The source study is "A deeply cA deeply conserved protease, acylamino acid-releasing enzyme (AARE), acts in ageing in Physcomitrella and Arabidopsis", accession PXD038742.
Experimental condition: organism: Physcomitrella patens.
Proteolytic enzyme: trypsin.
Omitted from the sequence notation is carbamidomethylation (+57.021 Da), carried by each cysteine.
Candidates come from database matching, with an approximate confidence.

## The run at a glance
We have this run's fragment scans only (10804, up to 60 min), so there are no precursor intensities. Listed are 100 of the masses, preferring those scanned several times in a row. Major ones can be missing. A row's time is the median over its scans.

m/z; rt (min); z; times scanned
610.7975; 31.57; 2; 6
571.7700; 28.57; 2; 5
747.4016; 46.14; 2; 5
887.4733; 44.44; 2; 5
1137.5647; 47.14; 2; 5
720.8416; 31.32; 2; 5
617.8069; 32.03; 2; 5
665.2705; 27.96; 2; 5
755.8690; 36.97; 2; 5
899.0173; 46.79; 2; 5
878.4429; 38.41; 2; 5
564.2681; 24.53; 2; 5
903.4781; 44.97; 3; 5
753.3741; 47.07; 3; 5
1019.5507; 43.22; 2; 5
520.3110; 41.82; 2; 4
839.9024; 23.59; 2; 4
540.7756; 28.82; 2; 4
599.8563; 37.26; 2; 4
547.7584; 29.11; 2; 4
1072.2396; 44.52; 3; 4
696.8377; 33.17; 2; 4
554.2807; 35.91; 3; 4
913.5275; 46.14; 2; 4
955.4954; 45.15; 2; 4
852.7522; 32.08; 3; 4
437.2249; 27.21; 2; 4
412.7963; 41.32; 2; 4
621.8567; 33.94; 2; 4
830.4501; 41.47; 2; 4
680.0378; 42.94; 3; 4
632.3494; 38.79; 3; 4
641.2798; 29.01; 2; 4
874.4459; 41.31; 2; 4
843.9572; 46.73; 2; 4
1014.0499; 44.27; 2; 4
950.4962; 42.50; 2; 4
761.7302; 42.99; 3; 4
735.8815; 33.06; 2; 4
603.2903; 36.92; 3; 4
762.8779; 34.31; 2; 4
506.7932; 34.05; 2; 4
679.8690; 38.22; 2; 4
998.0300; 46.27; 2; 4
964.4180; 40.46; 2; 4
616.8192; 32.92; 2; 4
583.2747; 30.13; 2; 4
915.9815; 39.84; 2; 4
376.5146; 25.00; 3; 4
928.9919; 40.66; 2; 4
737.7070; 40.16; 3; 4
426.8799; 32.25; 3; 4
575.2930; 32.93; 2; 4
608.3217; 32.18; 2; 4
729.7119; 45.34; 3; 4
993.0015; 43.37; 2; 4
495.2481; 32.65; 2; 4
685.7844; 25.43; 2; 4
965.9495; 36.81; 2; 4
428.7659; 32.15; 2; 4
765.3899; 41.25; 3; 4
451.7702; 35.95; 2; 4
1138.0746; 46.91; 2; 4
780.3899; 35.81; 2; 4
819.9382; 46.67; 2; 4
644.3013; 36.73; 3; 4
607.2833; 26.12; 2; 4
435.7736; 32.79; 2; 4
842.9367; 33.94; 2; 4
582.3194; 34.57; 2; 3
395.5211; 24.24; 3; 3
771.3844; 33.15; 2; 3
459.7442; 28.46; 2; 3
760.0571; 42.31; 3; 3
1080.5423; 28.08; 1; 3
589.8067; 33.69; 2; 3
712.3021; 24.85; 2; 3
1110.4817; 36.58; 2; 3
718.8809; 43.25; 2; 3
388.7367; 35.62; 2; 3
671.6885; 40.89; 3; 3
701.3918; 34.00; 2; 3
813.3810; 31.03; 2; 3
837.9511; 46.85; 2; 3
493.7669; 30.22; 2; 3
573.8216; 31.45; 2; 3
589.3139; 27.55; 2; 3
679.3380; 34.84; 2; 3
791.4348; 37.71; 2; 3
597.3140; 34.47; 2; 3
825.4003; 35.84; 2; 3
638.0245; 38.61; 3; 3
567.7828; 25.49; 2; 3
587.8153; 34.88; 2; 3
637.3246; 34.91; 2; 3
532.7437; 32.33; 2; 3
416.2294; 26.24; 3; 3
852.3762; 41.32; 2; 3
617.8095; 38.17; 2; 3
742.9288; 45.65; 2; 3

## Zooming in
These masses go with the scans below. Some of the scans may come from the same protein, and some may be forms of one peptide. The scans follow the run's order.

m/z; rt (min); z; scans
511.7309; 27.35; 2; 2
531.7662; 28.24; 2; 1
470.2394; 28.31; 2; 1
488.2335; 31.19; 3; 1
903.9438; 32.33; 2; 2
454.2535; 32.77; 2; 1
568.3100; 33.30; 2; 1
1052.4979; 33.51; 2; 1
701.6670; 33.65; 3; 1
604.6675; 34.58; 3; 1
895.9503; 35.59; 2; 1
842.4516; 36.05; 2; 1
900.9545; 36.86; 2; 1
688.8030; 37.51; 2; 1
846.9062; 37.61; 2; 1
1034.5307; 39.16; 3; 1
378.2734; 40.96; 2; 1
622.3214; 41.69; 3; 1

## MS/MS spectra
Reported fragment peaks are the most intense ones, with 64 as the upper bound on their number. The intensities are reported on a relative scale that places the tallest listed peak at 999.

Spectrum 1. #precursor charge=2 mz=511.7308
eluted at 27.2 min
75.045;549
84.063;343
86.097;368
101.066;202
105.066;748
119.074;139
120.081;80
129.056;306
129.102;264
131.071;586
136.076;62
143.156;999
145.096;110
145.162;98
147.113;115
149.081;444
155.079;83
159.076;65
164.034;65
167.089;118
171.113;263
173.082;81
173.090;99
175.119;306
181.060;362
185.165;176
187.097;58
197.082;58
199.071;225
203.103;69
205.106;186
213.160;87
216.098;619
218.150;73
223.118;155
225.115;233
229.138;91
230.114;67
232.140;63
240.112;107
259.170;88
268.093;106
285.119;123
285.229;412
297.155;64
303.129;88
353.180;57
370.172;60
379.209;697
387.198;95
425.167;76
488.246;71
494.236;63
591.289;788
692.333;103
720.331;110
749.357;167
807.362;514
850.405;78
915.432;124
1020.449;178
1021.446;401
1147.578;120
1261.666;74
Proposed sequence: SQSEPDFGR 0.99
Fragment annotation:
y1: 175.119
y2: 232.140
y3: 379.209
y4: 494.236
y5: 591.289
y6: 720.331
y7: 807.362
b2: 216.098
b3: 303.129
b2-NH3: 199.071
b3-H2O: 285.119
immonium F: 120.081

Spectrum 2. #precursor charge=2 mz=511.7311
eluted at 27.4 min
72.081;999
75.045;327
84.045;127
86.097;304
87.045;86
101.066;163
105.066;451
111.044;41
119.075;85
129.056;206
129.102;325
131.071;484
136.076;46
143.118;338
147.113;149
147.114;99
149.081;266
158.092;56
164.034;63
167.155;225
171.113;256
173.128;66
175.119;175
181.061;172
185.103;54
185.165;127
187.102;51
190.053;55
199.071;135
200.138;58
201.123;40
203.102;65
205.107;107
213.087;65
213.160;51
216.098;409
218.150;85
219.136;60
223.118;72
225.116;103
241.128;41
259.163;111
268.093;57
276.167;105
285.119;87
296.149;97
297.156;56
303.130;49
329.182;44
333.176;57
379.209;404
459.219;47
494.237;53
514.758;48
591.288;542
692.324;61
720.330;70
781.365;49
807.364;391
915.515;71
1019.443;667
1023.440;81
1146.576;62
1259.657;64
The same precursor as scan 1 and at about the same time. Shared peaks include scan 1's b2, b3, y1, y3, y4, y5, y6 and y7.
Proposed sequence: SQSEPDFGR 0.99
Fragment annotation:
y1: 175.119
y3: 379.209
y4: 494.237
y5: 591.288
y5²⁺: 296.149
y6: 720.330
y7: 807.364
b2: 216.098
b3: 303.130
y1-NH3: 158.092
b2-NH3: 199.071
b3-H2O: 285.119
immonium E-H2O: 84.045

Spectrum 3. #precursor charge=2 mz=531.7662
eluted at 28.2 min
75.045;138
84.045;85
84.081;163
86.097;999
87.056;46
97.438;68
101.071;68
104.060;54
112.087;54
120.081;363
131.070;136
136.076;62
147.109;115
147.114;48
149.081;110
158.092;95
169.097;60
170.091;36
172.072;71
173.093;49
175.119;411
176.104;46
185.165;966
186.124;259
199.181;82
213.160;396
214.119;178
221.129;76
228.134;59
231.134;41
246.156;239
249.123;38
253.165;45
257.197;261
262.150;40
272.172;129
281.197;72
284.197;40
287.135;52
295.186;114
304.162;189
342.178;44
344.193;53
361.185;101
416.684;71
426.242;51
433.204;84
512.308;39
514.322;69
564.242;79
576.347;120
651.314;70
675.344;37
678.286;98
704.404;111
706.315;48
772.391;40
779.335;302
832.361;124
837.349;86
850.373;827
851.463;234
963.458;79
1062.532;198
Proposed sequence: VLATNMEER 0.99
Fragment annotation:
y1: 175.119
y2: 304.162
y3: 433.204
y4: 564.242
y5: 678.286
y6: 779.335
y7: 850.373
y8: 963.458
b2: 213.160
b3: 284.197
y1-NH3: 158.092
y2-NH3: 287.135
y7-H2O: 832.361
y7-H2O²⁺: 416.684
a2: 185.165
precursor: 1062.532
AT internal: 173.093
immonium E-H2O: 84.045
immonium L/I: 86.097
immonium N: 87.056
immonium R-NH3: 112.087

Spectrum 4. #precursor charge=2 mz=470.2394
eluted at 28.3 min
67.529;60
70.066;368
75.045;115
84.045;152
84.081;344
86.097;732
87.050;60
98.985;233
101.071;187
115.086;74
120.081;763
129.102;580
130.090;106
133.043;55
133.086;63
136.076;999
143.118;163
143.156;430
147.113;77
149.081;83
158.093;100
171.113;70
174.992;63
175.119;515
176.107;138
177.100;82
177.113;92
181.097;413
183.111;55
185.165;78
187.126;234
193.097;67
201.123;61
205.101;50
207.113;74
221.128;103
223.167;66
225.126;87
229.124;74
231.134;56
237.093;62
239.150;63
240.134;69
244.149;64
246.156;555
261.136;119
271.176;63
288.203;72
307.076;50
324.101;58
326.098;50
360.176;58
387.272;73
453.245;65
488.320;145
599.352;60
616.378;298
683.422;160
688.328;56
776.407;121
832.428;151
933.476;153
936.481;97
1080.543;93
Proposed sequence: YCQTVLR 0.99
Fragment annotation:
y1: 175.119
y2: 288.203
y3: 387.272
y4: 488.320
y5: 616.378
y6: 776.407
b2: 324.101
y1-NH3: 158.093
y2-NH3: 271.176
y5-NH3: 599.352
immonium Q-NH3: 84.045
immonium L/I: 86.097
immonium Q: 101.071
immonium C(cam): 133.043
immonium Y: 136.076

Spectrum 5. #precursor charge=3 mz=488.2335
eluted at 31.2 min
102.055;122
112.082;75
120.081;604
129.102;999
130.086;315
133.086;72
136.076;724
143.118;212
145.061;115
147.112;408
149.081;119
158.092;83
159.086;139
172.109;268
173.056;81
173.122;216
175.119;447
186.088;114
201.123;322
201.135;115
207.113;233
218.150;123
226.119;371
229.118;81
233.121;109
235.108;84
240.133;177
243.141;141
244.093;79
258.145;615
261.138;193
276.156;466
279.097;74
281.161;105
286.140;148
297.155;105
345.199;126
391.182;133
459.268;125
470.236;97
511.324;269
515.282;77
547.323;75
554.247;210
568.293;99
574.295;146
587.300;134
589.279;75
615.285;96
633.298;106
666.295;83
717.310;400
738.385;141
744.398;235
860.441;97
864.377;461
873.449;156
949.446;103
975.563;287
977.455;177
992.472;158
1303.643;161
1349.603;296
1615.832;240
Proposed sequence: LGDANKFYYDEK 0.99
Fragment annotation:
y1: 147.112
y2: 276.156
y3: 391.182
y4: 554.247
y5: 717.310
y6: 864.377
y7: 992.472
y9²⁺: 589.279
y11: 1349.603
b3: 286.140
y1-H2O: 129.102
y1-NH3: 130.086
y11-H2O²⁺: 666.295
a2: 143.118
a3: 258.145
GDA internal: 244.093
immonium E: 102.055
immonium F: 120.081
immonium Y: 136.076

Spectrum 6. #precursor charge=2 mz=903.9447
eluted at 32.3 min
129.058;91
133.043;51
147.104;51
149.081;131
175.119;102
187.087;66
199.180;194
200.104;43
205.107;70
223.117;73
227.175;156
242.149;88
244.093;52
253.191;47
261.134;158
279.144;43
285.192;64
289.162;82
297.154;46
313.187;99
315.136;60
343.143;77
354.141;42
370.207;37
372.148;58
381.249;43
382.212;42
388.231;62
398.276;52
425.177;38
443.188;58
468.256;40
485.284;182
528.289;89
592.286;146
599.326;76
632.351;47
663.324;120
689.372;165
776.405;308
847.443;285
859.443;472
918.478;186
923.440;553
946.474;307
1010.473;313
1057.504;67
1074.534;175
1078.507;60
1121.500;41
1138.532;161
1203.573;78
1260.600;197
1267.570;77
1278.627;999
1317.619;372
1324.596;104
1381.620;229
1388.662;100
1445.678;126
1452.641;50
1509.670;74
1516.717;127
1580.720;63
Proposed sequence: LLAGAGGEQSPYAGM[Oxidation]VNR 0.99
Fragment annotation:
y1: 175.119
y2: 289.162
y3: 388.231
y5: 592.286
y6: 663.324
y8: 923.440
y9: 1010.473
y10: 1138.532
y11: 1267.570
y12: 1324.596
y13: 1381.620
y14: 1452.641
y15: 1509.670
y16: 1580.720
b2: 227.175
y5-CH4SO: 528.289
y6-CH4SO: 599.326
y8-CH4SO: 859.443
y9-CH4SO: 946.474
y10-CH4SO: 1074.534
y10-NH3: 1121.500
y11-CH4SO: 1203.573
y12-CH4SO: 1260.600
y13-CH4SO: 1317.619
y14-CH4SO: 1388.662
y15-CH4SO: 1445.678
y16-CH4SO: 1516.717
a2: 199.180
AGA internal: 200.104
LAG internal: 242.149
GGE internal: 244.093
LAGA internal: 313.187

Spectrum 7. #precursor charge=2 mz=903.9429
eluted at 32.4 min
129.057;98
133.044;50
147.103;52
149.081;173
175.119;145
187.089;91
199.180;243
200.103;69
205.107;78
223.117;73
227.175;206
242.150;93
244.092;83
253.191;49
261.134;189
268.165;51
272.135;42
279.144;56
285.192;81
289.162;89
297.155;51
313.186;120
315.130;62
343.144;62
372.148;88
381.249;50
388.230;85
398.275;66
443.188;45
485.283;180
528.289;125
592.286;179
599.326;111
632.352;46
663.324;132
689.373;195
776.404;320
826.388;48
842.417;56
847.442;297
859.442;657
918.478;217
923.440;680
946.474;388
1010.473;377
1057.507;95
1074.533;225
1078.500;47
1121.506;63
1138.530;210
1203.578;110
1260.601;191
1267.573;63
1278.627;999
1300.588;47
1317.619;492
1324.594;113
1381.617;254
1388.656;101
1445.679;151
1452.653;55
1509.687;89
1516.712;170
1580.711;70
The same precursor as scan 6 and at about the same time. Shared peaks include that scan's y9, y10, y11, y12, y13, y14, y15 and y16.
Proposed sequence: LLAGAGGEQSPYAGM[Oxidation]VNR 0.99
Fragment annotation:
y1: 175.119
y2: 289.162
y3: 388.230
y5: 592.286
y6: 663.324
y7: 826.388
y8: 923.440
y9: 1010.473
y10: 1138.530
y11: 1267.573
y12: 1324.594
y13: 1381.617
y14: 1452.653
y15: 1509.687
y16: 1580.711
b2: 227.175
y2-NH3: 272.135
y5-CH4SO: 528.289
y6-CH4SO: 599.326
y8-CH4SO: 859.442
y9-CH4SO: 946.474
y10-CH4SO: 1074.533
y10-NH3: 1121.506
y11-CH4SO: 1203.578
y12-CH4SO: 1260.601
y13-CH4SO: 1317.619
y14-CH4SO: 1388.656
y15-CH4SO: 1445.679
y16-CH4SO: 1516.712
a2: 199.180
AGA internal: 200.103
LAG internal: 242.150
GGE internal: 244.092
LAGA internal: 313.186
GEQ internal: 315.130
GGEQ internal: 372.148

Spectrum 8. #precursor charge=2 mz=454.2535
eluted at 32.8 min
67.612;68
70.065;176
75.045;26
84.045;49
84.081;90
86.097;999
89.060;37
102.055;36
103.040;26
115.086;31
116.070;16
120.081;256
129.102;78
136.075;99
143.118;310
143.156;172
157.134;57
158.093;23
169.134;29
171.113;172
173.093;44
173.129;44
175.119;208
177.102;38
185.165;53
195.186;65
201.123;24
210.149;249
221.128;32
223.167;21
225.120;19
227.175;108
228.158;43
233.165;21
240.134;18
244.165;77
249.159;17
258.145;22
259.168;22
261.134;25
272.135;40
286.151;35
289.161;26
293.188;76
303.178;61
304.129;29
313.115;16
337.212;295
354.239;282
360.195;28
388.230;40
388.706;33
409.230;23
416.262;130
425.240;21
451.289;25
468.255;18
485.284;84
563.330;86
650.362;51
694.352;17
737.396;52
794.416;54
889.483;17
Proposed sequence: LGSSFLQR 0.99
Fragment annotation:
y1: 175.119
y2: 303.178
y3: 416.262
y4: 563.330
y5: 650.362
y6: 737.396
y7: 794.416
b2: 171.113
b3: 258.145
y1-NH3: 158.093
y2-NH3: 286.151
y6-H2O²⁺: 360.195
y7-H2O²⁺: 388.706
b3-H2O: 240.134
a2: 143.118
immonium Q-NH3: 84.045
immonium L/I: 86.097
immonium F: 120.081

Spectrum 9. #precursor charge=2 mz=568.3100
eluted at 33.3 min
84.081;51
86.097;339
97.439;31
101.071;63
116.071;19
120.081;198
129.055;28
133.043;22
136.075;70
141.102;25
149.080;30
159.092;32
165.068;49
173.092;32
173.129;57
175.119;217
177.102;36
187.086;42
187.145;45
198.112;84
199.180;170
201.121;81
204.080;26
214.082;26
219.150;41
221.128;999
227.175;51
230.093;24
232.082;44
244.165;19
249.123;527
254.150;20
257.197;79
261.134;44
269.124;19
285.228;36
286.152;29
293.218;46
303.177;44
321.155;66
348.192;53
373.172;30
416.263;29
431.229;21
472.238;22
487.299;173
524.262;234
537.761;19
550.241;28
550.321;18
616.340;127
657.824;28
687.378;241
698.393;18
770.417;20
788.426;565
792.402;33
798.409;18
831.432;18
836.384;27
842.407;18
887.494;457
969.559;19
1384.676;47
Proposed sequence: TFVTAEAIQR 0.99
Fragment annotation:
y1: 175.119
y2: 303.177
y3: 416.263
y4: 487.299
y5: 616.340
y6: 687.378
y7: 788.426
y8: 887.494
b2: 249.123
b3: 348.192
y2-NH3: 286.152
y7-H2O: 770.417
b4-H2O: 431.229
a2: 221.128
TA internal: 173.092
VT-CO internal: 173.129
VT internal: 201.121
TAEA internal: 373.172
immonium L/I: 86.097
immonium Q: 101.071
immonium F: 120.081

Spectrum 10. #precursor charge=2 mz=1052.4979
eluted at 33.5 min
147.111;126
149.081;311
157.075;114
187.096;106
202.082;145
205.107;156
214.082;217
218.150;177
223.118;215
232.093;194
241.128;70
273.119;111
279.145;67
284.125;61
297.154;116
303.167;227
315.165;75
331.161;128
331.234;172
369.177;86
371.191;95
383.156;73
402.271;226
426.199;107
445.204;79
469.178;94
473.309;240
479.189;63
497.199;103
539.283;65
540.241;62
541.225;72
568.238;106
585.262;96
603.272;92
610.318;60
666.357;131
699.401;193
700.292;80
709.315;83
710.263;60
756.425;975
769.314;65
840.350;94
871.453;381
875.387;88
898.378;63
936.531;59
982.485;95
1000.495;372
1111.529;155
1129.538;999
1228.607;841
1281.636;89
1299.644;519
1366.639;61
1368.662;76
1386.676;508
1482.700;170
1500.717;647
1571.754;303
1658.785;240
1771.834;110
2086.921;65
Proposed sequence: SSGVNSANSAVEEDGPEAALAK via the M+1 peak 0.99
Fragment annotation:
y1: 147.111
y2: 218.150
y3: 331.234
y4: 402.271
y5: 473.309
y7: 699.401
y8: 756.425
y9: 871.453
y10: 1000.495
y11: 1129.538
y12: 1228.607
y13: 1299.644
y14: 1386.676
y15: 1500.717
y16: 1571.754
y17: 1658.785
b3: 232.093
b4: 331.161
b5: 445.204
b7: 603.272
b10: 875.387
y10-H2O: 982.485
y11-H2O: 1111.529
y13-H2O: 1281.636
y14-H2O: 1368.662
y15-H2O: 1482.700
b3-H2O: 214.082
b7-H2O: 585.262
b8-NH3: 700.292
a4: 303.167
NS internal: 202.082
NSA internal: 273.119
GPE internal: 284.125
PEAA internal: 369.177

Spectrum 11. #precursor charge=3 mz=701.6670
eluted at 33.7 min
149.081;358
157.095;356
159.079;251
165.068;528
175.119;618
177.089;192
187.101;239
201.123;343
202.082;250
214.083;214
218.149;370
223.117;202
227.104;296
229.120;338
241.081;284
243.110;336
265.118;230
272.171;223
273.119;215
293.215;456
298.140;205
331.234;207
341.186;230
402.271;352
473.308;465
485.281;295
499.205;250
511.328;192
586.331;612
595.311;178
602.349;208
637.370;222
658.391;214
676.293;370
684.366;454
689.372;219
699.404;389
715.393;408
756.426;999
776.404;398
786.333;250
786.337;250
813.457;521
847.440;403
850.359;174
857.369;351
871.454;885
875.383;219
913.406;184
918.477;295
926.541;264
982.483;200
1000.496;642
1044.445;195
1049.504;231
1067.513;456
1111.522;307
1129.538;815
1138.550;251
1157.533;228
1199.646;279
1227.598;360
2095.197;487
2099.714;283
Proposed sequence: SSGVNSANSAVEEDGPEAALAK 0.99
Fragment annotation:
y2: 218.149
y3: 331.234
y4: 402.271
y5: 473.308
y6: 602.349
y7: 699.404
y8: 756.426
y9: 871.454
y10: 1000.496
y11: 1129.538
b10: 875.383
y2-NH3: 201.123
y10-H2O: 982.483
y11-H2O: 1111.522
b3-H2O: 214.083
b9-H2O: 786.337
b10-H2O: 857.369
NSA internal: 273.119
PEA internal: 298.140

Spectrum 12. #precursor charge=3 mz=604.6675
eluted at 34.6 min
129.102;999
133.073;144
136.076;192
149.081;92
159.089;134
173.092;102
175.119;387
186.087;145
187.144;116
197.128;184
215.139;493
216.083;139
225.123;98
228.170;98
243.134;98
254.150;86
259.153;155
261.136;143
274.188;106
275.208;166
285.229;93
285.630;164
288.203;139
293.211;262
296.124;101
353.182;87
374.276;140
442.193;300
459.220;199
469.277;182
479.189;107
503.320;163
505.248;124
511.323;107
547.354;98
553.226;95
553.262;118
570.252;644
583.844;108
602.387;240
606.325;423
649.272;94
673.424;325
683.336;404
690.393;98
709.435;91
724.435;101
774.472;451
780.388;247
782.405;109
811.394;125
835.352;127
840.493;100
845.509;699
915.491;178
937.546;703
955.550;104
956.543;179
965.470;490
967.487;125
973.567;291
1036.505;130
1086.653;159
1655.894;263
Proposed sequence: GVPSEQQLQATAVEVKK 0.99
Fragment annotation:
y2: 275.208
y3: 374.276
y4: 503.320
y5: 602.387
y6: 673.424
y7: 774.472
y8: 845.509
y9: 973.567
y10: 1086.653
y15: 1655.894
b3: 254.150
b9: 967.487
y9-H2O: 955.550
y9-NH3: 956.543
a2: 129.102
PSEQ internal: 442.193
PSEQQ internal: 570.252
PSEQQL internal: 683.336

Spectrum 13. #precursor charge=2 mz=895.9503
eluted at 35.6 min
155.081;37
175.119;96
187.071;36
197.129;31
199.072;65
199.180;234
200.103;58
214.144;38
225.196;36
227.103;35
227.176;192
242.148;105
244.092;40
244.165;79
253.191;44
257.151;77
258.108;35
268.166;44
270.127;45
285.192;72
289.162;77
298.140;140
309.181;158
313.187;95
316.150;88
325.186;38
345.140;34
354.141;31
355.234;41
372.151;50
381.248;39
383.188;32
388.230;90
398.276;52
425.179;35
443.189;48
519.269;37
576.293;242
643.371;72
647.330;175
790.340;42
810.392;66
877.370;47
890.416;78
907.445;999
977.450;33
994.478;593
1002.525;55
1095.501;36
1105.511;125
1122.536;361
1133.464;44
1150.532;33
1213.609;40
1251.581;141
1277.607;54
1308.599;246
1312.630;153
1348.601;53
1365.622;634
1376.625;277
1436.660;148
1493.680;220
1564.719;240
Relative to scan 7, this peptide measures about 15.99 Da lighter. Shared peaks include scan 7's b2, y1, y2 and y3. Moved by the same mass: that scan's y5 to 576.293, y6 to 647.330, y7 to 810.392, y8 to 907.445, y9 to 994.478.
Proposed sequence: LLAGAGGEQSPYAGMVNR 0.99
Fragment annotation:
y1: 175.119
y2: 289.162
y3: 388.230
y4: 519.269
y5: 576.293
y6: 647.330
y7: 810.392
y8: 907.445
y9: 994.478
y10: 1122.536
y11: 1251.581
y12: 1308.599
y13: 1365.622
y14: 1436.660
y15: 1493.680
y16: 1564.719
b2: 227.176
b4: 355.234
y8-NH3: 890.416
y9-NH3: 977.450
y10-NH3: 1105.511
y13-NH3: 1348.601
a2: 199.180
GE internal: 187.071
AGA internal: 200.103
LAG internal: 242.148
GGE internal: 244.092
EQ internal: 258.108
LAGA internal: 313.187
EQS internal: 345.140
GGEQ internal: 372.151

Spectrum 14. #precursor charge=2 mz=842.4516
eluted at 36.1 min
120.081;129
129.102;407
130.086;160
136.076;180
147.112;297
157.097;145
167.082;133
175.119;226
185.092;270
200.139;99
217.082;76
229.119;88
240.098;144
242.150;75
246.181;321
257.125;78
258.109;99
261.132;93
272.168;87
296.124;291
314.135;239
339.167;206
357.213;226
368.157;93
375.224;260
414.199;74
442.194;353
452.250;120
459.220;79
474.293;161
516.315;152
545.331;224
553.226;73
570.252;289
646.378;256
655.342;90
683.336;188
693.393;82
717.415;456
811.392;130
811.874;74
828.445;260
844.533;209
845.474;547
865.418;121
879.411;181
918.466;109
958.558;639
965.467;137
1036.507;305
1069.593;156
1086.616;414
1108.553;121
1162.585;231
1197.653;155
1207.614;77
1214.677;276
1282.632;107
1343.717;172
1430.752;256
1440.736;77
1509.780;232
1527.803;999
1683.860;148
Relative to scan 12, this peptide measures about 128.09 Da lighter. Shifted by that mass: that scan's y2 to 147.112 (y1 here), y3 to 246.181 (y2 here), y4 to 375.224 (y3 here), y5 to 474.293 (y4 here), y6 to 545.331 (y5 here).
Proposed sequence: GVPSEQQLQATAVEVK 0.99
Fragment annotation:
y1: 147.112
y2: 246.181
y3: 375.224
y4: 474.293
y5: 545.331
y6: 646.378
y7: 717.415
y8: 845.474
y9: 958.558
y10: 1086.616
y11: 1214.677
y12: 1343.717
y13: 1430.752
y14: 1527.803
b2: 157.097
y1-NH3: 130.086
y3-H2O: 357.213
y8-NH3: 828.445
y10-NH3: 1069.593
y11-NH3: 1197.653
y14-H2O: 1509.780
a2: 129.102
PS-H2O internal: 167.082
PS internal: 185.092
SE internal: 217.082
VE internal: 229.119
EQ-H2O internal: 240.098
QL internal: 242.150
QQ internal: 257.125
EQ internal: 258.109
PSE-H2O internal: 296.124
PSE internal: 314.135
PSEQ internal: 442.194
PSEQQ internal: 570.252
PSEQQL internal: 683.336

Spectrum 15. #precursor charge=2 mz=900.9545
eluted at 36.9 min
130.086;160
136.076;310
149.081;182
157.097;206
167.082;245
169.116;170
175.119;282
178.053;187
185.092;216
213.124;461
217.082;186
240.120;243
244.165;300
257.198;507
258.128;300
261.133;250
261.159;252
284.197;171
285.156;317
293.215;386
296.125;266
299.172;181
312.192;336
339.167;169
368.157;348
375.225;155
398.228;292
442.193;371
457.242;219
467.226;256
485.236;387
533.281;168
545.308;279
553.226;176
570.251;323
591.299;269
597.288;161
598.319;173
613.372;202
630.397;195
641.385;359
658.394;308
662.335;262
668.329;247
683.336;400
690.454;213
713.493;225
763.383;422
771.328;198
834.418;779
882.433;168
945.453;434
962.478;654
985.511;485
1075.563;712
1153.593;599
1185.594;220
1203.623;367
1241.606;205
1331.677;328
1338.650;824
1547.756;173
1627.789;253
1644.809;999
Proposed sequence: GVPSEQQLQATASEVEK 0.99
Fragment annotation:
y3: 375.225
y5: 591.299
y6: 662.335
y7: 763.383
y8: 834.418
y9: 962.478
y10: 1075.563
y11: 1203.623
y12: 1331.677
y14: 1547.756
y15: 1644.809
b2: 157.097
y1-NH3: 130.086
y9-NH3: 945.453
y15-NH3: 1627.789
PSEQ internal: 442.193
PSEQQ internal: 570.251
PSEQQL internal: 683.336

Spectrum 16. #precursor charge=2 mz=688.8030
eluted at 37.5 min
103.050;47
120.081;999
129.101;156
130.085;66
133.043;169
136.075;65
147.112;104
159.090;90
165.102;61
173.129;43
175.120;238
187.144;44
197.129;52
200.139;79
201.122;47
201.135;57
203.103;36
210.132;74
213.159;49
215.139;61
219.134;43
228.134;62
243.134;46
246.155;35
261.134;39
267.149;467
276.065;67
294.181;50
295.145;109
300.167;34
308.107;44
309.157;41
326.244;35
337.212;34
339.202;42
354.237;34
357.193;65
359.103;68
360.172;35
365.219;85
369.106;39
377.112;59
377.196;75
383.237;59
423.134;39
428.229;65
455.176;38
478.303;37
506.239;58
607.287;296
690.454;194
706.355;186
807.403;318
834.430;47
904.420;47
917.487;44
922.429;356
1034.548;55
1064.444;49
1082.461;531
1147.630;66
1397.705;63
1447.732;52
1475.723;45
Proposed sequence: FFCDTVTEMAR 0.99
Fragment annotation:
y1: 175.120
y2: 246.155
y3: 377.196
y4: 506.239
y5: 607.287
y6: 706.355
y7: 807.403
y8: 922.429
y9: 1082.461
b2: 295.145
b3: 455.176
y3-NH3: 360.172
y8-H2O: 904.420
y9-H2O: 1064.444
a2: 267.149
TV-CO internal: 173.129
TV internal: 201.122
CD internal: 276.065
FC internal: 308.107
CDT-H2O internal: 359.103
CDT internal: 377.112
FCD internal: 423.134
immonium F: 120.081
immonium C(cam): 133.043

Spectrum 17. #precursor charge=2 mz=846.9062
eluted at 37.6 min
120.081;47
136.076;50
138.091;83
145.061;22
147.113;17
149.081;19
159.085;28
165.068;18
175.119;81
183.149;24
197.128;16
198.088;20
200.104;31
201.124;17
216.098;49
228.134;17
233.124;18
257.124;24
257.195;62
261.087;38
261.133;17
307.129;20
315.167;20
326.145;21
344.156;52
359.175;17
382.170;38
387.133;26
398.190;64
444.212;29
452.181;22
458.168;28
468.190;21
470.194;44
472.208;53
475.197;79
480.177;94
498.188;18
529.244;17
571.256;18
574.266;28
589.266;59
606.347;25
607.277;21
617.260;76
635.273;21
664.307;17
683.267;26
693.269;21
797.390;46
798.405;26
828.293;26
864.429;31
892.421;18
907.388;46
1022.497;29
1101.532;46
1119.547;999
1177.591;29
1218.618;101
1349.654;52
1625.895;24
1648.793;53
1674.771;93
Proposed sequence: SGAQMVPSASIAASMER 0.99
Fragment annotation:
y1: 175.119
y6: 664.307
y8: 864.429
y10: 1022.497
y11: 1119.547
y12: 1218.618
y13: 1349.654
b2: 145.061
b3: 216.098
b4: 344.156
b5: 475.197
b6: 574.266
y11-H2O: 1101.532
b3-H2O: 198.088
b4-H2O: 326.145
b5-NH3: 458.168
VP internal: 197.128
AQ internal: 200.104
SI internal: 201.124
GAQ internal: 257.124
QMV internal: 359.175

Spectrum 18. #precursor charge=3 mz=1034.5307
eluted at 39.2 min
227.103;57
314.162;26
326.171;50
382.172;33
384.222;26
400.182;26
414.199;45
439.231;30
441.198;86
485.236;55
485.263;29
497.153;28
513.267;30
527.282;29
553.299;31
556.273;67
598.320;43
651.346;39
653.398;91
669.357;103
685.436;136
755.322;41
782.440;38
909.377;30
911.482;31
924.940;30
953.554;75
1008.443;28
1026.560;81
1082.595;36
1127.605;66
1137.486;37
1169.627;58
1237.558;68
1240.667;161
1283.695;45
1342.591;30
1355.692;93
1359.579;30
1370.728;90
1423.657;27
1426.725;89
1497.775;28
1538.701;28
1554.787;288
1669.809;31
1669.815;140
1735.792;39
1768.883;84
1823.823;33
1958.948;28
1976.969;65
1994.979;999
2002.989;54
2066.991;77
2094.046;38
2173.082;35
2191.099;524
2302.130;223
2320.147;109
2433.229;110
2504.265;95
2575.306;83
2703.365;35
Proposed sequence: IGVEGAAAIEPVPEVDGAADASEGSRPPAQIK 0.99
Fragment annotation:
y6: 653.398
y9: 953.554
y10: 1082.595
y11: 1169.627
y12: 1240.667
y13: 1355.692
y14: 1426.725
y15: 1497.775
y16: 1554.787
y17: 1669.815
y18: 1768.883
y20: 1994.979
y21: 2094.046
y22: 2191.099
y23: 2320.147
y24: 2433.229
y25: 2504.265
y26: 2575.306
y28: 2703.365
b6: 527.282
b7: 598.320
b8: 669.357
b9: 782.440
b10: 911.482
y20-H2O: 1976.969
y22-H2O: 2173.082
y23-H2O: 2302.130
b8-H2O: 651.346
EP internal: 227.103
EPV internal: 326.171
PEVD internal: 441.198

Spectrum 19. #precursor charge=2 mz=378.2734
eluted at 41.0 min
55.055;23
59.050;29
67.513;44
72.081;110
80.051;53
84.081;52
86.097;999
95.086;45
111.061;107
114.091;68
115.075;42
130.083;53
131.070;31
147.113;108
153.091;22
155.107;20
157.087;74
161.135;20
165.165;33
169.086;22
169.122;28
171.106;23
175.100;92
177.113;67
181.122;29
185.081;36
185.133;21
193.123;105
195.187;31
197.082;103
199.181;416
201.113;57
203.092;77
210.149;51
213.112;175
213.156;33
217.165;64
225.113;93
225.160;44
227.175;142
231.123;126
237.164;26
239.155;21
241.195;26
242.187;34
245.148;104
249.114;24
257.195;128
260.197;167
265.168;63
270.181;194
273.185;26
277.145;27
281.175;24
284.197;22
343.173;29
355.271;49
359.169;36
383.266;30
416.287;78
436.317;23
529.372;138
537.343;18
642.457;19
Proposed sequence: LLLGVLK 0.95
Fragment annotation:
y1: 147.113
y2: 260.197
y4: 416.287
y5: 529.372
y6: 642.457
b2: 227.175
y2-H2O: 242.187
a2: 199.181
LGV internal: 270.181
LLG internal: 284.197
LLGV internal: 383.266
immonium V: 72.081
immonium K-NH3: 84.081
immonium L/I: 86.097

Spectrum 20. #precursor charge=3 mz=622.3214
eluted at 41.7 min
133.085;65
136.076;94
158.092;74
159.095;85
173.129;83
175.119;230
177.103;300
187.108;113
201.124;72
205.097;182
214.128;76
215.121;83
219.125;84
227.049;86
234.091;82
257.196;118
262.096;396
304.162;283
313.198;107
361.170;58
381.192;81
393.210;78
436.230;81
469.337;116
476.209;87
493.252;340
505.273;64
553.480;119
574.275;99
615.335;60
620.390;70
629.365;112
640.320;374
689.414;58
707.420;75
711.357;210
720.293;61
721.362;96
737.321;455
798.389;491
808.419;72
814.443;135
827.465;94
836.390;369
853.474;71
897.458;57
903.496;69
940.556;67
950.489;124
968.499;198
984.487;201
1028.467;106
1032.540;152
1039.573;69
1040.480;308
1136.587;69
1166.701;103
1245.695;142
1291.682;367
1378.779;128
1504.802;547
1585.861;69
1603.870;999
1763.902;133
Proposed sequence: TCVGRPPISVSAFGFGGR 0.99
Fragment annotation:
y1: 175.119
y4: 436.230
y5: 493.252
y6: 640.320
y7: 711.357
y8: 798.389
y9: 897.458
y10: 984.487
y13: 1291.682
y15: 1504.802
y16: 1603.870
y17: 1763.902
b5: 574.275
b9: 968.499
y1-NH3: 158.092
y2-H2O: 214.128
y16-H2O: 1585.861
b9-H2O: 950.489
b11-H2O: 1136.587
a2: 234.091
IS-CO internal: 173.129
FG-CO internal: 177.103
SV internal: 187.108
IS internal: 201.124
FG internal: 205.097
VGR internal: 313.198

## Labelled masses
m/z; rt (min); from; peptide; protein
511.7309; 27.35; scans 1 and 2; SQSEPDFGR; Protein transport protein sec16 (A0A2K1KLZ1)
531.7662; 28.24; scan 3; VLATNMEER; Protein transport protein sec16 (A0A2K1KLZ1)
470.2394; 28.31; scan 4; YCQTVLR; Protein transport protein sec16 (A0A2K1KLZ1)
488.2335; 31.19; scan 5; LGDANKFYYDEK; Protein transport protein sec16 (A0A2K1KLZ1)
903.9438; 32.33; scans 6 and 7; LLAGAGGEQSPYAGM[Oxidation]VNR; Protein transport protein sec16 (A0A2K1KLZ1)
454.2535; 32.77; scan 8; LGSSFLQR; Protein transport protein sec16 (A0A2K1KLZ1)
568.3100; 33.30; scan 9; TFVTAEAIQR; Protein transport protein sec16 (A0A2K1KLZ1)
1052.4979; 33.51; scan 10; SSGVNSANSAVEEDGPEAALAK via the M+1 peak; Protein transport protein sec16 (A0A2K1KLZ1)
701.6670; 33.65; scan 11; SSGVNSANSAVEEDGPEAALAK; Protein transport protein sec16 (A0A2K1KLZ1)
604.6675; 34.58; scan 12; GVPSEQQLQATAVEVKK; Protein transport protein sec16 (A0A2K1KLZ1)
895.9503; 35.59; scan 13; LLAGAGGEQSPYAGMVNR; Protein transport protein sec16 (A0A2K1KLZ1)
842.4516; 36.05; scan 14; GVPSEQQLQATAVEVK; Protein transport protein sec16 (A0A2K1KLZ1)
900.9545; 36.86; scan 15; GVPSEQQLQATASEVEK; a variant or close relative of Protein transport protein sec16 (A0A2K1KLZ1)
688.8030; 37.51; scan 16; FFCDTVTEMAR; Protein transport protein sec16 (A0A2K1KLZ1)
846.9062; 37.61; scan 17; SGAQMVPSASIAASMER; Protein transport protein sec16 (A0A2K1KLZ1)
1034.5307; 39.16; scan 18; IGVEGAAAIEPVPEVDGAADASEGSRPPAQIK; Protein transport protein sec16 (A0A2K1KLZ1)
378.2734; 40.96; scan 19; LLLGVLK; Protein transport protein sec16 (A0A2K1KLZ1)
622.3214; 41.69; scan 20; TCVGRPPISVSAFGFGGR; Protein transport protein sec16 (A0A2K1KLZ1)

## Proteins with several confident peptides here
- Scans 1, 2, 3, 4, 5, 6, 7, 8, 9, 10, 11, 12, 13, 14, 15, 16, 17, 18, 19 and 20: 16 peptides of Protein transport protein sec16 (LOC112281266, A0A2K1KLZ1, Physcomitrium patens) or of its close relatives.